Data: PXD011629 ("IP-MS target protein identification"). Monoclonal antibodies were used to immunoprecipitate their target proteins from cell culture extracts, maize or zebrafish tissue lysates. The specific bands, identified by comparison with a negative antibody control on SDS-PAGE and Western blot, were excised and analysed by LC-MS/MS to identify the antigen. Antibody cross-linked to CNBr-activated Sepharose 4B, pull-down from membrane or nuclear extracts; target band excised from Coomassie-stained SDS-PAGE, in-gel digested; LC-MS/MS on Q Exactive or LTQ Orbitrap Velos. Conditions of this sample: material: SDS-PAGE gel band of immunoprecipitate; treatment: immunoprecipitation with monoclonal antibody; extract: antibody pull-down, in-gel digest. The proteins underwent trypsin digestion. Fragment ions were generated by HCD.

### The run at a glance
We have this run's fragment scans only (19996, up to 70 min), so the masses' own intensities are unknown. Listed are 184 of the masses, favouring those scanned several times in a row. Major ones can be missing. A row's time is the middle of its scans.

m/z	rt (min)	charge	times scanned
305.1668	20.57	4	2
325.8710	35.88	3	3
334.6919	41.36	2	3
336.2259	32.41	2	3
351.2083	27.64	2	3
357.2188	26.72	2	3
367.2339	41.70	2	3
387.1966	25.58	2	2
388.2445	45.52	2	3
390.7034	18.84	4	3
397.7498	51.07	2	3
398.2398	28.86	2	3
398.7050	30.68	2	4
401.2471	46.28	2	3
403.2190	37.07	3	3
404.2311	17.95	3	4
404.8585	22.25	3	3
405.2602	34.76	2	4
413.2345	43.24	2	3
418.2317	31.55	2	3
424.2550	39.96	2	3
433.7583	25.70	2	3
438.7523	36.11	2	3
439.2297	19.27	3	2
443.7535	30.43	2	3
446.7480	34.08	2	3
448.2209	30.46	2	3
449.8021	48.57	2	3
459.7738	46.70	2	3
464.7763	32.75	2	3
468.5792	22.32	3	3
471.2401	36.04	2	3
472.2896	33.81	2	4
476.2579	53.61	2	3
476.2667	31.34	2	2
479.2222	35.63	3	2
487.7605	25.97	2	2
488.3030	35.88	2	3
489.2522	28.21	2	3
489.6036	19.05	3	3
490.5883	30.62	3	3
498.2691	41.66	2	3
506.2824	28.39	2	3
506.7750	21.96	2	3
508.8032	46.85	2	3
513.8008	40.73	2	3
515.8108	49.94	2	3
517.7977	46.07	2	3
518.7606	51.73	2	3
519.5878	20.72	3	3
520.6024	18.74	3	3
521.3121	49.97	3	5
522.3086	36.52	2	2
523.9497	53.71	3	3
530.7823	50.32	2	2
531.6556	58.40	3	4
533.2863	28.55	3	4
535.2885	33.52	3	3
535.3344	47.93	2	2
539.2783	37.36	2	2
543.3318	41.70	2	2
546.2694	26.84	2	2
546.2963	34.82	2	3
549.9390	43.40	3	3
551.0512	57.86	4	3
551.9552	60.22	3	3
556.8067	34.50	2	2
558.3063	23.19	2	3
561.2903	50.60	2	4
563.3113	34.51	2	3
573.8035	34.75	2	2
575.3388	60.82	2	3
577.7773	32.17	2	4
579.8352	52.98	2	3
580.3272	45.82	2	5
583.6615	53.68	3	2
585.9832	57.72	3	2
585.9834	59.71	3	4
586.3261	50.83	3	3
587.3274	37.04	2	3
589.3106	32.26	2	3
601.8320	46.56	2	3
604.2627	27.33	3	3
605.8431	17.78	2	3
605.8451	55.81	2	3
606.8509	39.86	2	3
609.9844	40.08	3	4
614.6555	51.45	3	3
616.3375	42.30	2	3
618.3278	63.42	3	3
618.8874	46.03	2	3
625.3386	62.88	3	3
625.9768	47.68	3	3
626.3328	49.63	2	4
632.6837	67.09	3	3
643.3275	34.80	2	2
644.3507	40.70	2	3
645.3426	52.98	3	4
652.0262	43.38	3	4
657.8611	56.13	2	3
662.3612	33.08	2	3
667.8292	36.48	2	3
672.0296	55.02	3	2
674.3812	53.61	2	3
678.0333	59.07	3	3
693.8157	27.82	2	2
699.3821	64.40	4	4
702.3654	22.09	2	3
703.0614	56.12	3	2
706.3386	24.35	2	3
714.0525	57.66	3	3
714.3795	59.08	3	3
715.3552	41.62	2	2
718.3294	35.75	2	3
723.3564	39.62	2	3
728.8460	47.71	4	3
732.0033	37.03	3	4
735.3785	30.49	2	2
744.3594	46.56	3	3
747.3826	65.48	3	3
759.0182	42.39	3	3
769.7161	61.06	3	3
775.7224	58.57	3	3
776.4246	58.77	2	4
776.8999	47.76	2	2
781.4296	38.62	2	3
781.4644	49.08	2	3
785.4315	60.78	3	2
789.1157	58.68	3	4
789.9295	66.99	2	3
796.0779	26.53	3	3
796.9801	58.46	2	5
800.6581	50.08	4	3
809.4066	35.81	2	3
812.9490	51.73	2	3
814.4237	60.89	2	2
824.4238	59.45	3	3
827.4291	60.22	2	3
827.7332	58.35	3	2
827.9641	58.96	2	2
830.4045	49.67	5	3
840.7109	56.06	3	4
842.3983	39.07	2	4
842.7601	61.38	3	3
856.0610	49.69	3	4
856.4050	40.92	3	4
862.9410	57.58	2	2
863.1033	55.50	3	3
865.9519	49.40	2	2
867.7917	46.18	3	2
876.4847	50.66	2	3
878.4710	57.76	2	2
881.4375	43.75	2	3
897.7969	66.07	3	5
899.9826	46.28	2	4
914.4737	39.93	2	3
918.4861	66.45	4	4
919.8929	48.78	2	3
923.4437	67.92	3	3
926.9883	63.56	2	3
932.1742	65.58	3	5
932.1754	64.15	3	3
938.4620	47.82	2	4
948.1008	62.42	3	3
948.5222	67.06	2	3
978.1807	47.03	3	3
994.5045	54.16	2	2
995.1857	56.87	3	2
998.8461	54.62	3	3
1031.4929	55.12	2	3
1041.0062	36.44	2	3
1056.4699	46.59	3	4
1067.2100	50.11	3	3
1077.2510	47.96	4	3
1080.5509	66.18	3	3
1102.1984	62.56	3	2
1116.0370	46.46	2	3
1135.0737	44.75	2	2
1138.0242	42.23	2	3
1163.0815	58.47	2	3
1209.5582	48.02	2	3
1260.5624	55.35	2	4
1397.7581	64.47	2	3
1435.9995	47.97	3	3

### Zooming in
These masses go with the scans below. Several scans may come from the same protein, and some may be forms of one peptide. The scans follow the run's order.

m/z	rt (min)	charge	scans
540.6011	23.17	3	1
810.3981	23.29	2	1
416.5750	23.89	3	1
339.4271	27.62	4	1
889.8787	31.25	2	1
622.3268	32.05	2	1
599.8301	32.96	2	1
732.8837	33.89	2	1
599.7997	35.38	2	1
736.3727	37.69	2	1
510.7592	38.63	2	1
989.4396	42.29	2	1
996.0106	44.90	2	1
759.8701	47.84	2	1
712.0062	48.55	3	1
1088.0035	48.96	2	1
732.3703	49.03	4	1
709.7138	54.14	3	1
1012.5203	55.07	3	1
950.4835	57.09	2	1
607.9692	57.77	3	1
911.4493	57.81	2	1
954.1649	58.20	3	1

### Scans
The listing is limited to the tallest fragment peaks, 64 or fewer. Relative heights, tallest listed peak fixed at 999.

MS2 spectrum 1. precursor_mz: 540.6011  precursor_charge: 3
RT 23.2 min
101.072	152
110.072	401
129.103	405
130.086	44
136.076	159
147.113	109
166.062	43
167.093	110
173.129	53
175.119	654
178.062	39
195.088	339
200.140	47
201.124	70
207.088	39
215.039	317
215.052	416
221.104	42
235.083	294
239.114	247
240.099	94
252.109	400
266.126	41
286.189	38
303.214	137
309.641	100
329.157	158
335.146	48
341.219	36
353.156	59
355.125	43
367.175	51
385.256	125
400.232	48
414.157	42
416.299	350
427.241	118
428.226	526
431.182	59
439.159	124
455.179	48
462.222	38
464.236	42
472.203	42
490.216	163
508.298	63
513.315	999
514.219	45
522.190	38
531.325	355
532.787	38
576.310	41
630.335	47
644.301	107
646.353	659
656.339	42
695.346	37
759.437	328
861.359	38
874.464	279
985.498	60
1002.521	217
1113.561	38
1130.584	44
Proposed sequence: NHTHQQDIDDLKR (very high, 99%)
From: Protein max (MAX, P61244, Homo sapiens)
Labelled peaks: y4-H2O at 513.315 | y5 at 646.353 | y1 at 175.119 | imm. H at 110.072 | b2 at 252.109 | y4 at 531.325 | y3 at 416.299 | y6 at 759.437 | b2-NH3 at 235.083 | y7 at 874.464 | int(HT) at 239.114 | y8 at 1002.521 | b4 at 490.216 | imm. Q at 101.072 | y2 at 303.214 | b5^2+ at 309.641 | y8-NH3 at 985.498 | b7^2+ at 431.182 | b3 at 353.156 | int(THQ) at 367.175 | b3-H2O at 335.146 | y3-NH3^2+ at 200.140 | y9 at 1130.584 | b4-H2O at 472.203 | int(HT-H2O) at 221.104 | int(HQ) at 266.126 | a4 at 462.222 | y2-NH3 at 286.189 | b7 at 861.359 | y9-NH3 at 1113.561

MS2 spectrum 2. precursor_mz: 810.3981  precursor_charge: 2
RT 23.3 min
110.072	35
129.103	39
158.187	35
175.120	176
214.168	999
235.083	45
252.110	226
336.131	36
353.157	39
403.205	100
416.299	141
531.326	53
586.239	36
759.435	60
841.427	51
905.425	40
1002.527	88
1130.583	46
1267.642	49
The same neutral mass as scan 1, in a different charge state and at about the same time. The peaks in common include that scan's b2, b3, y1, y3, y4, y6, y8 and y9.
Proposed sequence: NHTHQQDIDDLKR (very high, 99%)
From: Protein max (MAX, P61244, Homo sapiens)
Labelled peaks: b2 at 252.110 | y1 at 175.120 | y3 at 416.299 | y8 at 1002.527 | y6 at 759.435 | y4 at 531.326 | y10 at 1267.642 | y9 at 1130.583 | b2-NH3 at 235.083 | b3 at 353.157 | b3-NH3 at 336.131 | imm. H at 110.072

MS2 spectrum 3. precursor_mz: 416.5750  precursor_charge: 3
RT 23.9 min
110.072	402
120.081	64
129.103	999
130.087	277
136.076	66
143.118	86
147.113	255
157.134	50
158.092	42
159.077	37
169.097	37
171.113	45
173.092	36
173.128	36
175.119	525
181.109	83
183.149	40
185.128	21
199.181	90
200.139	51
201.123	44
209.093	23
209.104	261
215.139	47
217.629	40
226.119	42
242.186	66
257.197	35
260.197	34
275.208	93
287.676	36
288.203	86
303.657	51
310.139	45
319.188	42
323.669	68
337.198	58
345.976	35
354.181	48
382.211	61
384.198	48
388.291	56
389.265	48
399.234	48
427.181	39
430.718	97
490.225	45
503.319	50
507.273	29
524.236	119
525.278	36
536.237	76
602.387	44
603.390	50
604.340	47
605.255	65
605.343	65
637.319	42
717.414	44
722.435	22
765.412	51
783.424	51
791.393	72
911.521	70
Proposed sequence: HAKPPDVDLKK (very high, 99%)
From: Calmegin (CLGN, O14967, Homo sapiens)
Labelled peaks: y1-H2O at 129.103 | imm. H at 110.072 | y1-NH3 at 130.087 | b2 at 209.104 | y1 at 147.113 | int(PPDVD) at 524.236 | b8^2+ at 430.718 | y2 at 275.208 | a2 at 181.109 | y8 at 911.521 | b6^2+ at 323.669 | b3 at 337.198 | y3 at 388.291 | y4 at 503.319 | int(PPD) at 310.139 | y6 at 717.414 | y5 at 602.387 | b3-H2O at 319.188 | int(PPDVDL) at 637.319 | b4^2+ at 217.629 | int(PDVD) at 427.181 | y2-H2O at 257.197

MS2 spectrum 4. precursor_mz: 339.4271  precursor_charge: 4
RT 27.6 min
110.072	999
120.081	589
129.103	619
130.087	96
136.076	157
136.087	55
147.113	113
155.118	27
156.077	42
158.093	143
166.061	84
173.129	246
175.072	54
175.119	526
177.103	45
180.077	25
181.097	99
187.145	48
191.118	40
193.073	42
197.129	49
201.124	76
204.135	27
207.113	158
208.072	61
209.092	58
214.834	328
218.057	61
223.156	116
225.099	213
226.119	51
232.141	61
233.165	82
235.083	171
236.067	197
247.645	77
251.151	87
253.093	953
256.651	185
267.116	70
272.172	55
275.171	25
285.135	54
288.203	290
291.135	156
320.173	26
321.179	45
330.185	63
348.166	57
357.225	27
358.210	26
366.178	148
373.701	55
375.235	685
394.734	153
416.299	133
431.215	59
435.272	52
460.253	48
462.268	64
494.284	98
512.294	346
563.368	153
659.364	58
Proposed sequence: DHIKDSFHSLR (very high, 99%)
From: Protein max (MAX, P61244, Homo sapiens)
Labelled peaks: imm. H at 110.072 | b2 at 253.093 | y3 at 375.235 | imm. F at 120.081 | y1 at 175.119 | y4 at 512.294 | y2 at 288.203 | int(SL-CO) at 173.129 | a2 at 225.099 | y4^2+ at 256.651 | b2-H2O at 235.083 | b3 at 366.178 | y1-NH3 at 158.093 | int(HI-CO) at 223.156 | y4-H2O at 494.284 | int(HI) at 251.151 | y4-H2O^2+ at 247.645 | int(SL) at 201.124 | y5^2+ at 330.185 | y7^2+ at 431.215 | y5 at 659.364 | b3-H2O at 348.166 | y6^2+ at 373.701 | int(FH) at 285.135 | y5-H2O^2+ at 321.179 | y3-H2O at 357.225 | y3-NH3 at 358.210

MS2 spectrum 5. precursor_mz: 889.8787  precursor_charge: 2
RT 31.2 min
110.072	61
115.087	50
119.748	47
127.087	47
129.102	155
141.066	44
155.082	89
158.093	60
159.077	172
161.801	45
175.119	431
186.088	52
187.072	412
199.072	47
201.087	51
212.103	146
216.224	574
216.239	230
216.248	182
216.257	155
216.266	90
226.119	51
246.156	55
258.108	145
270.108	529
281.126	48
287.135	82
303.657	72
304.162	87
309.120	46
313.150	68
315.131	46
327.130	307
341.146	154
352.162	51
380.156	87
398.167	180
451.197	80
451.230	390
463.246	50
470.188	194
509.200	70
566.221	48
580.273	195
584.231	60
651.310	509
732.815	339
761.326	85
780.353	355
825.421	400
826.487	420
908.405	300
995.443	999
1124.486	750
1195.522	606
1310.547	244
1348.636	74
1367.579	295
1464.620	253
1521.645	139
Proposed sequence: GEAGPGDAESQEAEFER (very high, 99%)
From: Nesprin-3 (SYNE3, Q6ZMZ3, Homo sapiens)
Labelled peaks: y8 at 995.443 | y9 at 1124.486 | y10 at 1195.522 | int(PGD) at 270.108 | y5 at 651.310 | y1 at 175.119 | b2 at 187.072 | y3 at 451.230 | y6 at 780.353 | y13^2+ at 732.815 | int(GPGD) at 327.130 | y7 at 908.405 | y12 at 1367.579 | y13 at 1464.620 | y11 at 1310.547 | y4 at 580.273 | int(PGDAE) at 470.188 | a2 at 159.077 | int(PGDA) at 341.146 | int(GPG) at 212.103 | b3 at 258.108 | y14 at 1521.645 | int(GP) at 155.082 | y2 at 304.162 | y14^2+ at 761.326 | y2-NH3 at 287.135 | b6-H2O at 451.197 | b7 at 584.231 | y1-NH3 at 158.093 | int(AGP) at 226.119 | int(EA) at 201.087 | b7-H2O at 566.221 | int(GP-CO) at 127.087 | b4 at 315.131

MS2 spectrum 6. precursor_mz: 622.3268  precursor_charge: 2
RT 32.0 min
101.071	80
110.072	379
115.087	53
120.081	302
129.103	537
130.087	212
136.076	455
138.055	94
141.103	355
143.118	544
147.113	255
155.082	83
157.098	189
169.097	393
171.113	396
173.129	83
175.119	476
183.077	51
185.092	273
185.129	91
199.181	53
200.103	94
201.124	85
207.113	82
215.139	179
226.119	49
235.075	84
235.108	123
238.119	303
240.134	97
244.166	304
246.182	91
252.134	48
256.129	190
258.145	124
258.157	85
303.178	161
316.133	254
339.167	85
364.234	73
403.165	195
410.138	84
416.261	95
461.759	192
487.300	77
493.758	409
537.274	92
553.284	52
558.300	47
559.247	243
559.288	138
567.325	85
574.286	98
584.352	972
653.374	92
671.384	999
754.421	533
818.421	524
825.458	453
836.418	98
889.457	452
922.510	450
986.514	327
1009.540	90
Proposed sequence: GLSPAM[Oxidation]SPALQR (very high, 99%)
From: Splicing factor ESS-2 homolog (ESS2, Q96DF8, Homo sapiens)
Labelled peaks: y6 at 671.384 | y5 at 584.352 | a2 at 143.118 | y7-CH4SO at 754.421 | y7 at 818.421 | y1 at 175.119 | y8-CH4SO at 825.458 | y8 at 889.457 | y9-CH4SO at 922.510 | y9^2+ at 493.758 | b2 at 171.113 | int(PA) at 169.097 | int(PA-CO) at 141.103 | y9 at 986.514 | int(SPA-H2O) at 238.119 | int(SP) at 185.092 | int(PAM[Oxidation]) at 316.133 | int(SPAM[Oxidation]) at 403.165 | y9-CH4SO^2+ at 461.759 | int(SPA) at 256.129 | int(SP-CO) at 157.098 | y2 at 303.178 | b3 at 258.145 | b3-H2O at 240.134 | y3 at 416.261 | y6-H2O at 653.374 | y10^2+ at 537.274 | int(AL) at 185.129 | y10-CH4SO at 1009.540 | y5-NH3 at 567.325 | int(LS) at 201.124 | int(M[Oxidation]S) at 235.075 | int(LS-CO) at 173.129 | imm. Q at 101.071 | y4 at 487.300

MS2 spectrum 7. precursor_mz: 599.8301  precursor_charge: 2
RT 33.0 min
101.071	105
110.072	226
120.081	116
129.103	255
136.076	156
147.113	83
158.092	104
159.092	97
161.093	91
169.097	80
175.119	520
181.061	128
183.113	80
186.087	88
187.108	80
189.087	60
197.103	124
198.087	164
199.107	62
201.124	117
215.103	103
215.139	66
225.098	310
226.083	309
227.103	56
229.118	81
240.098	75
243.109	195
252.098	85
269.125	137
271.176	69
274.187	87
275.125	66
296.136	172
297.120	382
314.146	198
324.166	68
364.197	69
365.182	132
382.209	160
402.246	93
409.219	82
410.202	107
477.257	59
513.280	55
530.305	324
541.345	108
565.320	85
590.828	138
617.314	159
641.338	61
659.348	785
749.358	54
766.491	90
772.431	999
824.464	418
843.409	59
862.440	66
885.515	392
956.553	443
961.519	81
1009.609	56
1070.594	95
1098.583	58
Proposed sequence: QNALLEQQVR (very high, 99%)
From: Protein max (MAX, P61244, Homo sapiens)
Labelled peaks: y6 at 772.431 | y5 at 659.348 | y1 at 175.119 | y8 at 956.553 | y7 at 885.515 | b3-NH3 at 297.120 | y4 at 530.305 | b2-H2O at 225.098 | b2-NH3 at 226.083 | b3 at 314.146 | b2 at 243.109 | b3-H2O at 296.136 | parent-H2O^2+ at 590.828 | b4-NH3 at 410.202 | a1 at 101.071 | y1-NH3 at 158.092 | y9 at 1070.594 | y3 at 402.246 | int(NA) at 186.087 | y2 at 274.187 | b4-H2O at 409.219 | y5-H2O at 641.338 | y4-NH3 at 513.280

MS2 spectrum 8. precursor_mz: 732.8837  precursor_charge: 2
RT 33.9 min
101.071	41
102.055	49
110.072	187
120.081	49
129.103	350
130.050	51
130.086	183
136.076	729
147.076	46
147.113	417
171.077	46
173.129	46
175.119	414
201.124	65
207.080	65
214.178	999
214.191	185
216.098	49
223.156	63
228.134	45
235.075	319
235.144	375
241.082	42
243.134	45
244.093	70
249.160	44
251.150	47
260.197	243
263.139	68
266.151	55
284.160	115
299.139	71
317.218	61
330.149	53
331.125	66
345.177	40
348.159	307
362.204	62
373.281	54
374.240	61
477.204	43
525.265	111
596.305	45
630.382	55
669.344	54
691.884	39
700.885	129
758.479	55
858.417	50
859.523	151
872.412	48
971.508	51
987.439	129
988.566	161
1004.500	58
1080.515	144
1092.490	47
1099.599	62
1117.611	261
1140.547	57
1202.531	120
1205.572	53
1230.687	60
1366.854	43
Proposed sequence: M[Oxidation]SLEETKEQILK (very high, 99%)
From: G protein pathway suppressor 2 (GPS2, Q13227, Homo sapiens)
Labelled peaks: y1 at 147.113 | y1-H2O at 129.103 | b2 at 235.075 | b3 at 348.159 | y9 at 1117.611 | y2 at 260.197 | y1-NH3 at 130.086 | y8 at 988.566 | y7 at 859.523 | parent-CH4SO^2+ at 700.885 | b3-CH4SO at 284.160 | a2 at 207.080 | y9-H2O at 1099.599 | y10 at 1230.687 | y6 at 758.479 | y5 at 630.382 | y3 at 373.281 | b10 at 1205.572 | b3-H2O at 330.149 | imm. E at 102.055 | b9 at 1092.490 | b2-CH4SO at 171.077 | b4 at 477.204 | imm. Q at 101.071

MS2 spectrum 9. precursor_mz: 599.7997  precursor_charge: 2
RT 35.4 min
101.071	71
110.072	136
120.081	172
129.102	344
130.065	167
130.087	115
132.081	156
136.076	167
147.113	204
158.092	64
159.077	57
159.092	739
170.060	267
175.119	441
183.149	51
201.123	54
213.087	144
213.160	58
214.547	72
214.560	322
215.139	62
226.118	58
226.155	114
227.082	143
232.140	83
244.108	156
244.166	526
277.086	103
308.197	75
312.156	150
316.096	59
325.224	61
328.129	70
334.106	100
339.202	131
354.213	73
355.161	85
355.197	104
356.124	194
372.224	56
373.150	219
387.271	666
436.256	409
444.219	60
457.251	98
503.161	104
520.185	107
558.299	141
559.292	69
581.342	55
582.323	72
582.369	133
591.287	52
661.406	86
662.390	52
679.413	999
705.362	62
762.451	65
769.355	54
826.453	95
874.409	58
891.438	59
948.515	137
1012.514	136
Proposed sequence: WGEM[Oxidation]PPLQPK (very high, 99%)
From: Transcription initiation factor TFIID subunit 11 (TAF11, Q15544, Homo sapiens) (or a close relative)
Labelled peaks: y6 at 679.413 | imm. W at 159.092 | y2 at 244.166 | int(PPLQ) at 436.256 | y1-H2O at 129.102 | b3 at 373.150 | y1 at 147.113 | b2 at 244.108 | y9-CH4SO at 948.515 | y9 at 1012.514 | int(PLQ) at 339.202 | y1-NH3 at 130.087 | y2-H2O at 226.155 | b4 at 520.185 | y3-NH3 at 355.197 | int(GEM[Oxidation]) at 334.106 | y7 at 826.453 | int(PPL) at 308.197 | y3-H2O at 354.213 | imm. Q at 101.071 | y7-CH4SO at 762.451 | int(GEM[Oxidation]-H2O) at 316.096 | b8-CH4SO at 891.438 | y3 at 372.224 | y6-NH3 at 662.390 | parent-NH3^2+ at 591.287

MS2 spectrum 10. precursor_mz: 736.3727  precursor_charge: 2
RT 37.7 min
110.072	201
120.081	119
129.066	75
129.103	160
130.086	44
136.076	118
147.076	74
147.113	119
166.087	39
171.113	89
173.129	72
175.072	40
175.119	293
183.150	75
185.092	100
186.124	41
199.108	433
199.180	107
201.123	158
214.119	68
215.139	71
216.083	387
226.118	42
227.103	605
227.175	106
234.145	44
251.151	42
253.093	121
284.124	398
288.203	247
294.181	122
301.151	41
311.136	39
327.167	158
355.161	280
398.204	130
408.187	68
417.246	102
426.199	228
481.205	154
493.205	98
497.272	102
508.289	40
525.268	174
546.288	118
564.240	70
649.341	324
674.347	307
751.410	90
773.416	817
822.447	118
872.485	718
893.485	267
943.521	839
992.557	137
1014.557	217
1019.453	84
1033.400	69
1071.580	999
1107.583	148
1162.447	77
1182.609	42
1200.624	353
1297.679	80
Proposed sequence: SSPEGAAVVQEELR (very high, 99%)
From: Nesprin-3 (SYNE3, Q6ZMZ3, Homo sapiens)
Labelled peaks: y10 at 1071.580 | y8 at 943.521 | y6 at 773.416 | y7 at 872.485 | int(PE) at 227.103 | int(PE-CO) at 199.108 | int(PEG) at 284.124 | y11 at 1200.624 | y12^2+ at 649.341 | y5 at 674.347 | y1 at 175.119 | int(PEGA) at 355.161 | y2 at 288.203 | int(PEGAA) at 426.199 | y9 at 1014.557 | int(PEGAAV) at 525.268 | y4 at 546.288 | y3 at 417.246 | int(SP) at 185.092 | int(AV) at 171.113 | y12 at 1297.679 | int(GA) at 129.066 | a2 at 147.076 | y11-H2O at 1182.609 | b2 at 175.072

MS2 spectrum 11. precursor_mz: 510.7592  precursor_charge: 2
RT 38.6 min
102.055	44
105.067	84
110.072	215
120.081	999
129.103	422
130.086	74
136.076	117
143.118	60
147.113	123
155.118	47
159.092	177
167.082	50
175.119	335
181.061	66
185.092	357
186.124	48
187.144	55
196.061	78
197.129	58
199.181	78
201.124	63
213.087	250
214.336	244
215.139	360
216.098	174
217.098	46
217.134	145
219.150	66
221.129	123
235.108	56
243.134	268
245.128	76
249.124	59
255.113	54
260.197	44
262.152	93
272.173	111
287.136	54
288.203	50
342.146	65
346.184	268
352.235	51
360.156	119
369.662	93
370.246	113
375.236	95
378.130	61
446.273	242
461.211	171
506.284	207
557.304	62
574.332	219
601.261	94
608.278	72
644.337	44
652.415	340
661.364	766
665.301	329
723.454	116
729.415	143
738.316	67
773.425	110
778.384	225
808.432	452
Proposed sequence: DPFSQALSR (very high, 99%)
From: Splicing factor ESS-2 homolog (ESS2, Q96DF8, Homo sapiens)
Labelled peaks: imm. F at 120.081 | y6 at 661.364 | y7 at 808.432 | a2 at 185.092 | y1 at 175.119 | b2 at 213.087 | y4 at 446.273 | y5 at 574.332 | int(SQ) at 216.098 | b3 at 360.156 | y3 at 375.236 | y2 at 262.152 | y2-NH3 at 245.128 | b3-H2O at 342.146 | int(LS) at 201.124 | y5-NH3 at 557.304 | int(FS) at 235.108 | int(SQA) at 287.136 | int(FS-H2O) at 217.098 | y6-NH3 at 644.337

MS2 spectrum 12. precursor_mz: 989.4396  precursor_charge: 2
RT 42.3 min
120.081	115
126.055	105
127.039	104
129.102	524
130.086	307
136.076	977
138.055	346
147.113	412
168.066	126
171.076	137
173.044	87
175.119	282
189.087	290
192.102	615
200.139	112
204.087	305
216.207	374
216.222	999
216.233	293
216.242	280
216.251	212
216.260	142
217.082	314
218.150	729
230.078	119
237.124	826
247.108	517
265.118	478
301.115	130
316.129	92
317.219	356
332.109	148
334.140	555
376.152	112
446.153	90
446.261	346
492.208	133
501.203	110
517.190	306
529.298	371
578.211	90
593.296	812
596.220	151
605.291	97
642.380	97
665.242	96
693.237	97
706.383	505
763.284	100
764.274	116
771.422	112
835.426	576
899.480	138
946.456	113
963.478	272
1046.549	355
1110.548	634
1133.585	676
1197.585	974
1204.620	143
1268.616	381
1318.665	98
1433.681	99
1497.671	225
Proposed sequence: YTSEDNASFQEIM[Oxidation]EVAK (very high, 99%)
From: Splicing factor ESS-2 homolog (ESS2, Q96DF8, Homo sapiens)
Labelled peaks: imm. Y at 136.076 | y10 at 1197.585 | a2 at 237.124 | y5 at 593.296 | y2 at 218.150 | y10-CH4SO at 1133.585 | y9 at 1110.548 | y7 at 835.426 | b3-H2O at 334.140 | y1-H2O at 129.102 | b2-H2O at 247.108 | y6 at 706.383 | b2 at 265.118 | y1 at 147.113 | y11 at 1268.616 | y5-CH4SO at 529.298 | y3 at 317.219 | y9-CH4SO at 1046.549 | y4 at 446.261 | int(SE) at 217.082 | y1-NH3 at 130.086 | int(TS) at 189.087 | y8 at 963.478 | b5 at 596.220 | int(SED) at 332.109 | y11-CH4SO at 1204.620 | y8-CH4SO at 899.480 | int(TS-H2O) at 171.076 | int(SFQE) at 492.208 | int(DNA) at 301.115 | int(DN) at 230.078 | b7-NH3 at 764.274 | imm. F at 120.081 | y8-NH3 at 946.456 | y2-H2O at 200.139 | int(M[Oxidation]EV) at 376.152 | y7-CH4SO at 771.422 | b7-H2O at 763.284 | y12-CH4SO at 1318.665 | y6-CH4SO at 642.380 | b6-NH3 at 693.237 | b5-H2O at 578.211 | int(SEDN) at 446.153

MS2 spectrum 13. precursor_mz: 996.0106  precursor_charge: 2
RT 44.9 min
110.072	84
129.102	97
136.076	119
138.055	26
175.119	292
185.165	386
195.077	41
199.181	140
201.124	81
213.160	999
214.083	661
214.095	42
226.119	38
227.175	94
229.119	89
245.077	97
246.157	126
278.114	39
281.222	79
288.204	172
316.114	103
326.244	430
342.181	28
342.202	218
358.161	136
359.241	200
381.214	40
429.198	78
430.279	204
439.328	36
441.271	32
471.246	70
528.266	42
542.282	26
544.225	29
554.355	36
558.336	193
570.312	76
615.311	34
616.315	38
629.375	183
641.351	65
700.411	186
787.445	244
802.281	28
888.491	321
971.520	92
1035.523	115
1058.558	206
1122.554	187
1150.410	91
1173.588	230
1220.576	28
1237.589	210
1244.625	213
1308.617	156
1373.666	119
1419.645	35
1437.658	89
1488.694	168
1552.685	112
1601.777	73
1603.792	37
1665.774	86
Proposed sequence: IVILDEADSM[Oxidation]TSAAQAALR (very high, 99%)
From: Replication factor C subunit 4 (RFC4, P35249, Homo sapiens)
Labelled peaks: b2 at 213.160 | b3 at 326.244 | a2 at 185.165 | y9 at 888.491 | y1 at 175.119 | y8 at 787.445 | y12-CH4SO at 1173.588 | int(ILD) at 342.202 | y13-CH4SO at 1244.625 | y12 at 1237.589 | y11-CH4SO at 1058.558 | y4 at 430.279 | y3 at 359.241 | y5 at 558.336 | y11 at 1122.554 | y7 at 700.411 | y6 at 629.375 | y2 at 288.204 | y15-CH4SO at 1488.694 | y13 at 1308.617 | int(IL-CO) at 199.181 | int(LDE) at 358.161 | y14-CH4SO at 1373.666 | y10 at 1035.523 | y15 at 1552.685 | int(DEA) at 316.114 | int(DE) at 245.077 | int(IL) at 227.175 | y14 at 1437.658 | int(LD) at 229.119 | y16 at 1665.774 | int(LD-CO) at 201.124 | int(LDEA) at 429.198 | y16-CH4SO at 1601.777 | int(ILDE) at 471.246 | b4 at 439.328 | b5 at 554.355 | y14-H2O at 1419.645 | int(VILD) at 441.271

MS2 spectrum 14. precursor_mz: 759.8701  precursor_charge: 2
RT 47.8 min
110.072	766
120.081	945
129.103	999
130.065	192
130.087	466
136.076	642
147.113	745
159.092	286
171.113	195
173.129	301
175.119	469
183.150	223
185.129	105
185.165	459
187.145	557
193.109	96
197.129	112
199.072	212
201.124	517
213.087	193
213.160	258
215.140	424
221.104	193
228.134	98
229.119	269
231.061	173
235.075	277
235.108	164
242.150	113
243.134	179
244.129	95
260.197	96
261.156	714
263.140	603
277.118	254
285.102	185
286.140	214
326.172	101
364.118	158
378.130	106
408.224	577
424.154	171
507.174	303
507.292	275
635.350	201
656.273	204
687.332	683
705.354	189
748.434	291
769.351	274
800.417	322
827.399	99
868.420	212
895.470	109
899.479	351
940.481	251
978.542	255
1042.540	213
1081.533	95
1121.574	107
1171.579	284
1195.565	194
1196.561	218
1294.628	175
Proposed sequence: ISM[Oxidation]EFM[Oxidation]LQVFNK (very high, 99%)
From: Transcription initiation factor TFIID subunit 2 (TAF2, Q6P1X5, Homo sapiens)
Labelled peaks: y1-H2O at 129.103 | imm. F at 120.081 | y1 at 147.113 | y2 at 261.156 | y3 at 408.224 | b2 at 201.124 | y1-NH3 at 130.087 | a2 at 173.129 | y6 at 748.434 | y9 at 1171.579 | y4 at 507.292 | y8-CH4SO at 978.542 | y8 at 1042.540 | y5 at 635.350 | int(M[Oxidation]EF) at 424.154 | int(SM[Oxidation]E) at 364.118 | y7 at 895.470 | y2-NH3 at 244.129

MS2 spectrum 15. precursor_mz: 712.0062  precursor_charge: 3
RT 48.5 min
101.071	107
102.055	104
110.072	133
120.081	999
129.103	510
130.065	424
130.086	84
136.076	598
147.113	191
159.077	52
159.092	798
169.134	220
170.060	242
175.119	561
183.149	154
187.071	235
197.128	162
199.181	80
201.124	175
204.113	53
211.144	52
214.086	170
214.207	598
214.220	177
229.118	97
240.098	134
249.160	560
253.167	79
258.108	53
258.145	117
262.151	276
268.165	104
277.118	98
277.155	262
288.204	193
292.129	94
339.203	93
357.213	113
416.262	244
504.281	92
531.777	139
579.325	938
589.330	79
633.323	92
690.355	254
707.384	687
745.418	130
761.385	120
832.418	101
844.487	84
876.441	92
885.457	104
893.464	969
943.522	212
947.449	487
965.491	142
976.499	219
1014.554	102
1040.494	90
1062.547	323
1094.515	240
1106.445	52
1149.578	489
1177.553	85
Proposed sequence: KVEFEQADFM[Oxidation]WQYQLR (very high, 99%)
From: Transcription initiation factor TFIID subunit 2 (TAF2, Q6P1X5, Homo sapiens)
Labelled peaks: imm. F at 120.081 | y6 at 893.464 | y4 at 579.325 | imm. W at 159.092 | y5 at 707.384 | imm. Y at 136.076 | y1 at 175.119 | b8 at 947.449 | y5-NH3 at 690.355 | y3 at 416.262 | b9 at 1094.515 | int(AD) at 187.071 | y7-CH4SO at 976.499 | y2 at 288.204 | int(VE-CO) at 201.124 | int(EQ-H2O) at 240.098 | b6 at 761.385 | b3 at 357.213 | imm. Q at 101.071 | imm. E at 102.055 | b7 at 832.418 | int(EF) at 277.118 | int(VE) at 229.118 | int(QY) at 292.129 | b3-H2O at 339.203 | y6-NH3 at 876.441 | b4 at 504.281 | b5 at 633.323 | y7 at 1040.494 | b10-CH4SO at 1177.553 | int(EQ) at 258.108 | int(AD-CO) at 159.077 | b2-NH3 at 211.144

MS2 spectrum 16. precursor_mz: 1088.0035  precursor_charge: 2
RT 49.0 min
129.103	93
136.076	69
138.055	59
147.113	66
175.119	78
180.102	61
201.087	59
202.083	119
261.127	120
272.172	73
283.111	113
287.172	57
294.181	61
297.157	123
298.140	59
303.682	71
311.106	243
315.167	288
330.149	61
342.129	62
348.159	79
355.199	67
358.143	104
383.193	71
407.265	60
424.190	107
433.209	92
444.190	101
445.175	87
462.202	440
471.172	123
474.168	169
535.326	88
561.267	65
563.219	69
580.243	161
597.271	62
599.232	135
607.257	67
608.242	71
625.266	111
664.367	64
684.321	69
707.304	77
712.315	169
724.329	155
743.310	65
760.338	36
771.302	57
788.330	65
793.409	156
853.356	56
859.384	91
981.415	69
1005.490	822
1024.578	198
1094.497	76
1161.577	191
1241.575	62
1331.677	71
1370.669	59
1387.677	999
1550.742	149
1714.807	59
Proposed sequence: NSLM[Oxidation]YYPEGVPDEEQLFK (very high, 99%)
From: Splicing factor ESS-2 homolog (ESS2, Q96DF8, Homo sapiens)
Labelled peaks: y12 at 1387.677 | y8 at 1005.490 | b4 at 462.202 | b3 at 315.167 | int(M[Oxidation]Y) at 311.106 | y10 at 1161.577 | int(M[Oxidation]YY) at 474.168 | int(PDEEQL) at 712.315 | y6 at 793.409 | b6-CH4SO at 724.329 | y13 at 1550.742 | int(PDEEQ) at 599.232 | int(PDEE) at 471.172 | b3-H2O at 297.157 | int(LM[Oxidation]) at 261.127 | b2 at 202.083 | int(M[Oxidation]Y-CO) at 283.111 | b5 at 625.266 | int(LM[Oxidation]Y) at 424.190 | b4-H2O at 444.190 | y1-H2O at 129.103 | y4 at 535.326 | b4-NH3 at 445.175 | int(SLM[Oxidation]) at 348.159 | int(PEGV) at 383.193 | b5-NH3 at 608.242 | imm. Y at 136.076 | b5-H2O at 607.257 | y1 at 147.113 | b6 at 788.330 | b5-CH4SO at 561.267 | y5 at 664.367 | int(PDE) at 342.129 | a5 at 597.271 | y2 at 294.181 | int(SLM[Oxidation]-H2O) at 330.149 | y3 at 407.265 | b3-NH3 at 298.140 | b6-NH3 at 771.302 | a3 at 287.172 | a6 at 760.338

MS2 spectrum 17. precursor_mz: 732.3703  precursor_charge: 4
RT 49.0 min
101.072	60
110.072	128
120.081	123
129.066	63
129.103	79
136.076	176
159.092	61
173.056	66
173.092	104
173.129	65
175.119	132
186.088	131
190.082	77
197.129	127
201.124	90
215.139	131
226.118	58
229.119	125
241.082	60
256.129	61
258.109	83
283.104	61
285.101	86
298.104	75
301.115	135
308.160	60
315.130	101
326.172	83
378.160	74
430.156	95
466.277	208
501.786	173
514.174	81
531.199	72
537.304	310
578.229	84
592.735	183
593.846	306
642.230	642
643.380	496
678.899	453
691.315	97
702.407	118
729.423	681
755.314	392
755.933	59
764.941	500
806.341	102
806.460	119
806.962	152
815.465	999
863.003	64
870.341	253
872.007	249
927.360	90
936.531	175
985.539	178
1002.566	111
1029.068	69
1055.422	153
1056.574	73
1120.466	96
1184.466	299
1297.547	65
Proposed sequence: HM[Oxidation]DGGQIDGQEITATAVLAPWPRPPPR (very high, 99%)
From: RNA-binding protein with serine-rich domain 1 (RNPS1, Q15287, Homo sapiens)
Labelled peaks: y15^2+ at 815.465 | y13^2+ at 729.423 | b6 at 642.230 | y14^2+ at 764.941 | y11^2+ at 643.380 | y12^2+ at 678.899 | b7 at 755.314 | y9^2+ at 537.304 | y10^2+ at 593.846 | b11 at 1184.466 | b8 at 870.341 | y16^2+ at 872.007 | y4 at 466.277 | b11^2+ at 592.735 | y8-NH3 at 985.539 | y17^2+ at 936.531 | y8^2+ at 501.786 | b10 at 1055.422 | y15-H2O^2+ isotope at 806.962 | int(DGQ) at 301.115 | y1 at 175.119 | int(IT) at 215.139 | int(GQ) at 186.088 | imm. H at 110.072 | int(IT-H2O) at 197.129 | int(ID) at 229.119 | y15-H2O^2+ at 806.460 | y6-NH3 at 702.407 | y8 at 1002.566 | int(TA) at 173.092 | b8-CH4SO at 806.341 | int(GQE) at 315.130 | b7-CH4SO at 691.315 | b11-CH4SO at 1120.466 | int(DGQE) at 430.156 | b9 at 927.360 | int(ID-CO) at 201.124 | b2 at 285.101 | b6-CH4SO at 578.229 | int(QE) at 258.109 | b5 at 514.174 | b7^2+ at 378.160 | y9-NH3 at 1056.574 | y19^2+ at 1029.068 | int(DG) at 173.056 | b12 at 1297.547 | y16-H2O^2+ at 863.003 | imm. W at 159.092 | imm. Q at 101.072 | y14-H2O^2+ at 755.933

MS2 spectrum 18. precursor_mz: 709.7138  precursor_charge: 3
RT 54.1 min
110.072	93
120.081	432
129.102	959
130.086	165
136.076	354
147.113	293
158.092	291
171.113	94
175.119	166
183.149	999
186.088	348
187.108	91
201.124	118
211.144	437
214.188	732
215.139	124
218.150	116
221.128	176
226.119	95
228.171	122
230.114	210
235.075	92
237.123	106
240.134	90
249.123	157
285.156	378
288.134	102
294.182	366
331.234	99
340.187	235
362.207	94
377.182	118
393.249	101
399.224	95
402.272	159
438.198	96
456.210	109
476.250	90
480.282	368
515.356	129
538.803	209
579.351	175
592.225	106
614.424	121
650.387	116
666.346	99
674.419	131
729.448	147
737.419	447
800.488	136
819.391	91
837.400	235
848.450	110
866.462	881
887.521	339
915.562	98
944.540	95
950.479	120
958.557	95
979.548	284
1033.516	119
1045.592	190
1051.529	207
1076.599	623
Proposed sequence: VKTYTDELTPIESAVSVFK (very high, 99%)
From: NADH dehydrogenase [ubiquinone] iron-sulfur protein 3, mitochondrial (NDUFS3, O75489, Homo sapiens)
Labelled peaks: y1-H2O at 129.102 | y8 at 866.462 | y10 at 1076.599 | y7 at 737.419 | b2-NH3 at 211.144 | imm. F at 120.081 | y4 at 480.282 | y2 at 294.182 | imm. Y at 136.076 | y1 at 147.113 | y9 at 979.548 | b7 at 837.400 | int(PIE) at 340.187 | y10^2+ at 538.803 | b9 at 1051.529 | y5 at 579.351 | y1-NH3 at 130.086 | int(LT) at 215.139 | b2 at 228.171 | b8 at 950.479 | b9-H2O at 1033.516 | y6 at 650.387 | y8-H2O at 848.450 | y3 at 393.249 | int(AV) at 171.113 | int(VS) at 187.108 | b7-H2O at 819.391
Likely co-fragmented peptide: NAVTQFVSSM[Oxidation]SASADVLALAK, 3+, precursor 709.37. Ions: b2 at 186.088 | y2 at 218.150 | b3 at 285.156 | y3 at 331.234 | y4 at 402.272 | y5 at 515.356 | y6 at 614.424 | y7 at 729.448 | y8 at 800.488 | y9 at 887.521 | y10 at 958.557 | y11 at 1045.592

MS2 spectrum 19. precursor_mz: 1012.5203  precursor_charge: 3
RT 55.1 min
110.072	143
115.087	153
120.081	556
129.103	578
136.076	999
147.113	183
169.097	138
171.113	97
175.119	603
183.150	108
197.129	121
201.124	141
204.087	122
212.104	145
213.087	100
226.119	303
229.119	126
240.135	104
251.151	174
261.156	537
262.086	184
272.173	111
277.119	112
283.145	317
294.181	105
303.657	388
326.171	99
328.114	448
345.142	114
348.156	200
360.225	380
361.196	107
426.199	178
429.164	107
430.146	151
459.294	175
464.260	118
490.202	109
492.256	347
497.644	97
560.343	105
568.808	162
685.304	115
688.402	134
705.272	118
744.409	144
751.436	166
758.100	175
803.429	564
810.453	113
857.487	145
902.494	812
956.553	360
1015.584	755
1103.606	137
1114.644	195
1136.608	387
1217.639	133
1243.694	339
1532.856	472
Proposed sequence: KTHLYTLVM[Oxidation]NPDDTFEVLVDQTVVNK (very high, 99%)
From: Calmegin (CLGN, O14967, Homo sapiens)
Labelled peaks: imm. Y at 136.076 | y8 at 902.494 | y9 at 1015.584 | y1-H2O at 129.103 | y7 at 803.429 | imm. F at 120.081 | y2 at 261.156 | int(PDD) at 328.114 | y3 at 360.225 | b8 at 956.553 | y11 at 1243.694 | y10 at 1114.644 | int(M[Oxidation]N) at 262.086 | y1 at 147.113 | y4 at 459.294 | int(HL) at 251.151 | int(NP) at 212.104 | b7 at 857.487 | b6 at 744.409 | imm. H at 110.072 | int(TV) at 201.124 | b9 at 1103.606 | y6 at 688.402 | b10 at 1217.639 | int(EV) at 229.119 | int(PDDTFE) at 705.272 | int(DQT) at 345.142 | int(FE) at 277.119 | int(PDDT) at 429.164 | y5 at 560.343 | int(PD) at 213.087

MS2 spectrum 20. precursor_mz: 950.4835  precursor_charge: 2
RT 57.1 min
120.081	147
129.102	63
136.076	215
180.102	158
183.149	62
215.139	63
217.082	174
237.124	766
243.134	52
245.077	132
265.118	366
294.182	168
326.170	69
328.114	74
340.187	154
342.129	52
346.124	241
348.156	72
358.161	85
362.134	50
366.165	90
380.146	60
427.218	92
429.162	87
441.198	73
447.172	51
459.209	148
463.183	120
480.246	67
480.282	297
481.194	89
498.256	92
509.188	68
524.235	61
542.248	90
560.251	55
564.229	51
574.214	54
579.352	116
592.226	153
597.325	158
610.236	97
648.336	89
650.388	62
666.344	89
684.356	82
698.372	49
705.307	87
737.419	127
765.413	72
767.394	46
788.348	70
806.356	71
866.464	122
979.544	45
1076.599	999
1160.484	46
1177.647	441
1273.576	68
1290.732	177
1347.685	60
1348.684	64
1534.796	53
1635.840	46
Compared with scan 18, this peptide measures about 227.17 Da lighter. The peaks in common include scan 18's y2, y4, y5, y6, y7, y8, y9 and y10. Shifted by that mass: that scan's b7 to 610.236 (b5 here).
Proposed sequence: TYTDELTPIESAVSVFK (very high, 99%)
From: NADH dehydrogenase [ubiquinone] iron-sulfur protein 3, mitochondrial (NDUFS3, O75489, Homo sapiens)
Labelled peaks: y10 at 1076.599 | a2 at 237.124 | y11 at 1177.647 | b2 at 265.118 | y4 at 480.282 | int(TDE) at 346.124 | imm. Y at 136.076 | y12 at 1290.732 | int(TD) at 217.082 | y2 at 294.182 | int(PIESAV) at 597.325 | int(PIE) at 340.187 | b5-H2O at 592.226 | int(TDEL) at 459.209 | imm. F at 120.081 | int(DE) at 245.077 | y7 at 737.419 | y8 at 866.464 | b4-H2O at 463.183 | y5 at 579.352 | b5 at 610.236 | int(PIESA) at 498.256 | int(PIES) at 427.218 | b3 at 366.165 | b4 at 481.194 | b6-H2O at 705.307 | int(DEL) at 358.161 | int(TDE-H2O) at 328.114 | b3-H2O at 348.156 | b7-H2O at 806.356 | int(YTDE) at 509.188 | y1-H2O at 129.102 | int(LT) at 215.139 | y6 at 650.388 | int(YTD) at 380.146 | y14 at 1534.796 | int(EL) at 243.134 | int(YTD-H2O) at 362.134 | y15 at 1635.840 | y9 at 979.544

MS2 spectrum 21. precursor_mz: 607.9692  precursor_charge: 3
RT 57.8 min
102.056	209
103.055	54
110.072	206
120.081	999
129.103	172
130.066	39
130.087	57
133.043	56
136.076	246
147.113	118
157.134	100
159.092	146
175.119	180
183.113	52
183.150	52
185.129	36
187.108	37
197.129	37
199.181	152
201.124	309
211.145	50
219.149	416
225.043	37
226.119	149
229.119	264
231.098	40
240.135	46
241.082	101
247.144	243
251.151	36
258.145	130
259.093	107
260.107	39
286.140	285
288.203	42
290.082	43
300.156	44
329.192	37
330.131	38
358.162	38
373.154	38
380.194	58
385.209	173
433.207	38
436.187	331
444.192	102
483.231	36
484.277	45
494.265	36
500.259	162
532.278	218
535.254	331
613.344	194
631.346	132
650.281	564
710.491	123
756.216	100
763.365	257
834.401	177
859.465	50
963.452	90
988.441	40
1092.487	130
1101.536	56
Proposed sequence: VFVGEVVEEALDVC[Carbamidomethyl]EK (very high, 99%)
From: Transcription initiation factor TFIID subunit 11 (TAF11, Q15544, Homo sapiens)
Labelled peaks: imm. F at 120.081 | y5 at 650.281 | a2 at 219.149 | y3 at 436.187 | y4 at 535.254 | int(EV-CO) at 201.124 | int(VGE) at 286.140 | int(EV) at 229.119 | y6 at 763.365 | b2 at 247.144 | b5 at 532.278 | imm. E at 102.056 | y7 at 834.401 | int(VGEV) at 385.209 | y1-H2O at 129.103 | b6 at 631.346 | y2-H2O at 258.145 | y9 at 1092.487 | y1 at 147.113 | int(EE) at 259.093 | int(EE-H2O) at 241.082 | int(AL-CO) at 157.134 | y8 at 963.452 | y1-NH3 at 130.087 | imm. C(cam) at 133.043 | b8 at 859.465 | int(ALD) at 300.156 | int(C[Carbamidomethyl]E) at 290.082 | int(EE-CO) at 231.098 | y2-NH3^2+ at 130.066 | int(VC[Carbamidomethyl]) at 260.107 | int(FVGE) at 433.207 | int(EEA) at 330.131 | int(VEE) at 358.162 | int(AL) at 185.129

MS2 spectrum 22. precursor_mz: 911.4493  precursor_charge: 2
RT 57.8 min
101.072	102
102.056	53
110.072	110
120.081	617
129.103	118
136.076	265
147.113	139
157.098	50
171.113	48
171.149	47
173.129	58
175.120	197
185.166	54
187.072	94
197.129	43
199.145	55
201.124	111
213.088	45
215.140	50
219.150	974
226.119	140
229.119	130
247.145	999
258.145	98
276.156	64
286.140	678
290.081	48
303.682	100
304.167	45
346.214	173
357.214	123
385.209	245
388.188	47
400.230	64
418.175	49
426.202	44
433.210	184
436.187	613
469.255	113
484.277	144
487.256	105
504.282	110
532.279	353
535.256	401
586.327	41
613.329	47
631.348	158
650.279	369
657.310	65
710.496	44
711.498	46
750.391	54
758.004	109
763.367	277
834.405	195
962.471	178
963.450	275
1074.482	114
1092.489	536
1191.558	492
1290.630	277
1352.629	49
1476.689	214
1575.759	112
The same neutral mass as scan 21, in a different charge state and at about the same time. Shared peaks include that scan's y1, y3, y4, y5, y6, y7, y8 and y9.
Proposed sequence: VFVGEVVEEALDVC[Carbamidomethyl]EK (very high, 99%)
From: Transcription initiation factor TFIID subunit 11 (TAF11, Q15544, Homo sapiens)
Labelled peaks: b2 at 247.145 | a2 at 219.150 | int(VGE) at 286.140 | imm. F at 120.081 | y3 at 436.187 | y9 at 1092.489 | y10 at 1191.558 | y4 at 535.256 | y5 at 650.279 | b5 at 532.279 | y11 at 1290.630 | y6 at 763.367 | y8 at 963.450 | int(VGEV) at 385.209 | y13 at 1476.689 | y7 at 834.405 | int(FVGE) at 433.210 | b3 at 346.214 | b6 at 631.348 | y1 at 147.113 | int(EV) at 229.119 | y1-H2O at 129.103 | y9-H2O at 1074.482 | y14 at 1575.759 | int(EV-CO) at 201.124 | a5 at 504.282 | y2-H2O at 258.145 | int(GE) at 187.072 | y2 at 276.156 | int(VV) at 199.145 | imm. E at 102.056 | int(VG) at 157.098 | y3-H2O at 418.175 | int(C[Carbamidomethyl]E) at 290.081 | int(VV-CO) at 171.149 | int(FVG) at 304.167

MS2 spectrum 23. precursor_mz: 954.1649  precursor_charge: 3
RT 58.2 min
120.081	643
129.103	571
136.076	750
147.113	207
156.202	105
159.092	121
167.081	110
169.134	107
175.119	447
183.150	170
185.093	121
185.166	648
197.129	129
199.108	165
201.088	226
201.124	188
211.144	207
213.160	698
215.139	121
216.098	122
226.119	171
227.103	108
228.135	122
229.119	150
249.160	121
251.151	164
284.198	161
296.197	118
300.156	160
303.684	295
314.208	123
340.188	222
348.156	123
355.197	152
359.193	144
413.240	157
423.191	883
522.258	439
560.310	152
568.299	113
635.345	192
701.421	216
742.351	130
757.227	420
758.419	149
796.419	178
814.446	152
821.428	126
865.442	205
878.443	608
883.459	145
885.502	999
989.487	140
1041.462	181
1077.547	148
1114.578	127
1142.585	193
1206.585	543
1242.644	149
Proposed sequence: LVAEFPEKEAQLSLVEAQGWLVM[Oxidation]EK (very high, 99%)
From: Nesprin-3 (SYNE3, Q6ZMZ3, Homo sapiens)
Labelled peaks: y3 at 423.191 | b2 at 213.160 | a2 at 185.166 | imm. F at 120.081 | y7 at 878.443 | y1-H2O at 129.103 | y10 at 1206.585 | y4 at 522.258 | int(AE) at 201.088 | y1 at 147.113 | y15-NH3^2+ at 865.442 | y20-NH3^2+ at 1142.585 | y5 at 635.345 | int(LS) at 201.124 | int(PE-CO) at 199.108 | b3 at 284.198 | int(VAE) at 300.156 | b4 at 413.240 | y7-CH4SO at 814.446 | b5 at 560.310 | int(PEK) at 355.197 | int(VE) at 229.119 | b11 at 1242.644 | y9 at 1077.547 | y3-CH4SO at 359.193 | y8-NH3 at 989.487 | b10 at 1114.578 | y6 at 821.428 | int(AEF) at 348.156 | int(LSL) at 314.208 | imm. W at 159.092 | int(LSL-H2O) at 296.197 | int(PE) at 227.103

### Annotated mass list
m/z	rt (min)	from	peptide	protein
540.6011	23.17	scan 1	NHTHQQDIDDLKR	MAX
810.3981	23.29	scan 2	NHTHQQDIDDLKR	MAX
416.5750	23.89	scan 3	HAKPPDVDLKK	CLGN
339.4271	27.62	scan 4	DHIKDSFHSLR	MAX
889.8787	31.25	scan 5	GEAGPGDAESQEAEFER	SYNE3
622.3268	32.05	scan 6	GLSPAM[Oxidation]SPALQR	ESS2
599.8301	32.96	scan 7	QNALLEQQVR	MAX
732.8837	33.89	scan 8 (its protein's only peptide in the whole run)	M[Oxidation]SLEETKEQILK	GPS2 (rests on one peptide)
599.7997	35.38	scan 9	WGEM[Oxidation]PPLQPK	TAF11 (or a close relative)
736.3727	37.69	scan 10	SSPEGAAVVQEELR	SYNE3
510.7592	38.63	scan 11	DPFSQALSR	ESS2
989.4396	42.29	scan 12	YTSEDNASFQEIM[Oxidation]EVAK	ESS2
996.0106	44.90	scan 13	IVILDEADSM[Oxidation]TSAAQAALR	RFC4
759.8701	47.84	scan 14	ISM[Oxidation]EFM[Oxidation]LQVFNK	TAF2
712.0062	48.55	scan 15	KVEFEQADFM[Oxidation]WQYQLR	TAF2
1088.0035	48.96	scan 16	NSLM[Oxidation]YYPEGVPDEEQLFK	ESS2
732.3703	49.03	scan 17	HM[Oxidation]DGGQIDGQEITATAVLAPWPRPPPR	RNPS1
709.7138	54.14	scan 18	VKTYTDELTPIESAVSVFK	NDUFS3
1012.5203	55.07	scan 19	KTHLYTLVM[Oxidation]NPDDTFEVLVDQTVVNK	CLGN
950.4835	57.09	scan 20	TYTDELTPIESAVSVFK	NDUFS3
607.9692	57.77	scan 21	VFVGEVVEEALDVC[Carbamidomethyl]EK	TAF11
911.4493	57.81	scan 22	VFVGEVVEEALDVC[Carbamidomethyl]EK	TAF11
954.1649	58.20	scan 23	LVAEFPEKEAQLSLVEAQGWLVM[Oxidation]EK	SYNE3

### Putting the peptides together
- Scans 1, 2, 4 and 7: 3 peptides of Protein max (MAX, P61244, Homo sapiens). These scans cover residues 37-47 and 78-100 of its 160 residues.
- Scans 3 and 19: 2 peptides of Calmegin (CLGN, O14967, Homo sapiens). These scans cover residues 209-219 and 225-250 of its 610 residues.
- Scans 5, 10 and 23: 3 peptides of Nesprin-3 (SYNE3, Q6ZMZ3, Homo sapiens). These scans cover residues 676-731 of its 975 residues.
- Scans 6, 11, 12 and 16: 4 peptides of Splicing factor ESS-2 homolog (ESS2, Q96DF8, Homo sapiens). These scans cover residues 155-171, 222-239, 254-262 and 389-400 of its 476 residues.
- Scans 9, 21 and 22: 2 peptides of Transcription initiation factor TFIID subunit 11 (TAF11, Q15544, Homo sapiens). These scans cover residues 160-185 of its 211 residues. 1 of the peptides could also come from a close relative.
- Scans 14 and 15: 2 peptides of Transcription initiation factor TFIID subunit 2 (TAF2, Q6P1X5, Homo sapiens). These scans cover residues 464-475 and 639-654 of its 1199 residues.
- Scans 18 and 20: 2 peptides of NADH dehydrogenase [ubiquinone] iron-sulfur protein 3, mitochondrial (NDUFS3, O75489, Homo sapiens). These scans cover residues 143-161 of its 264 residues.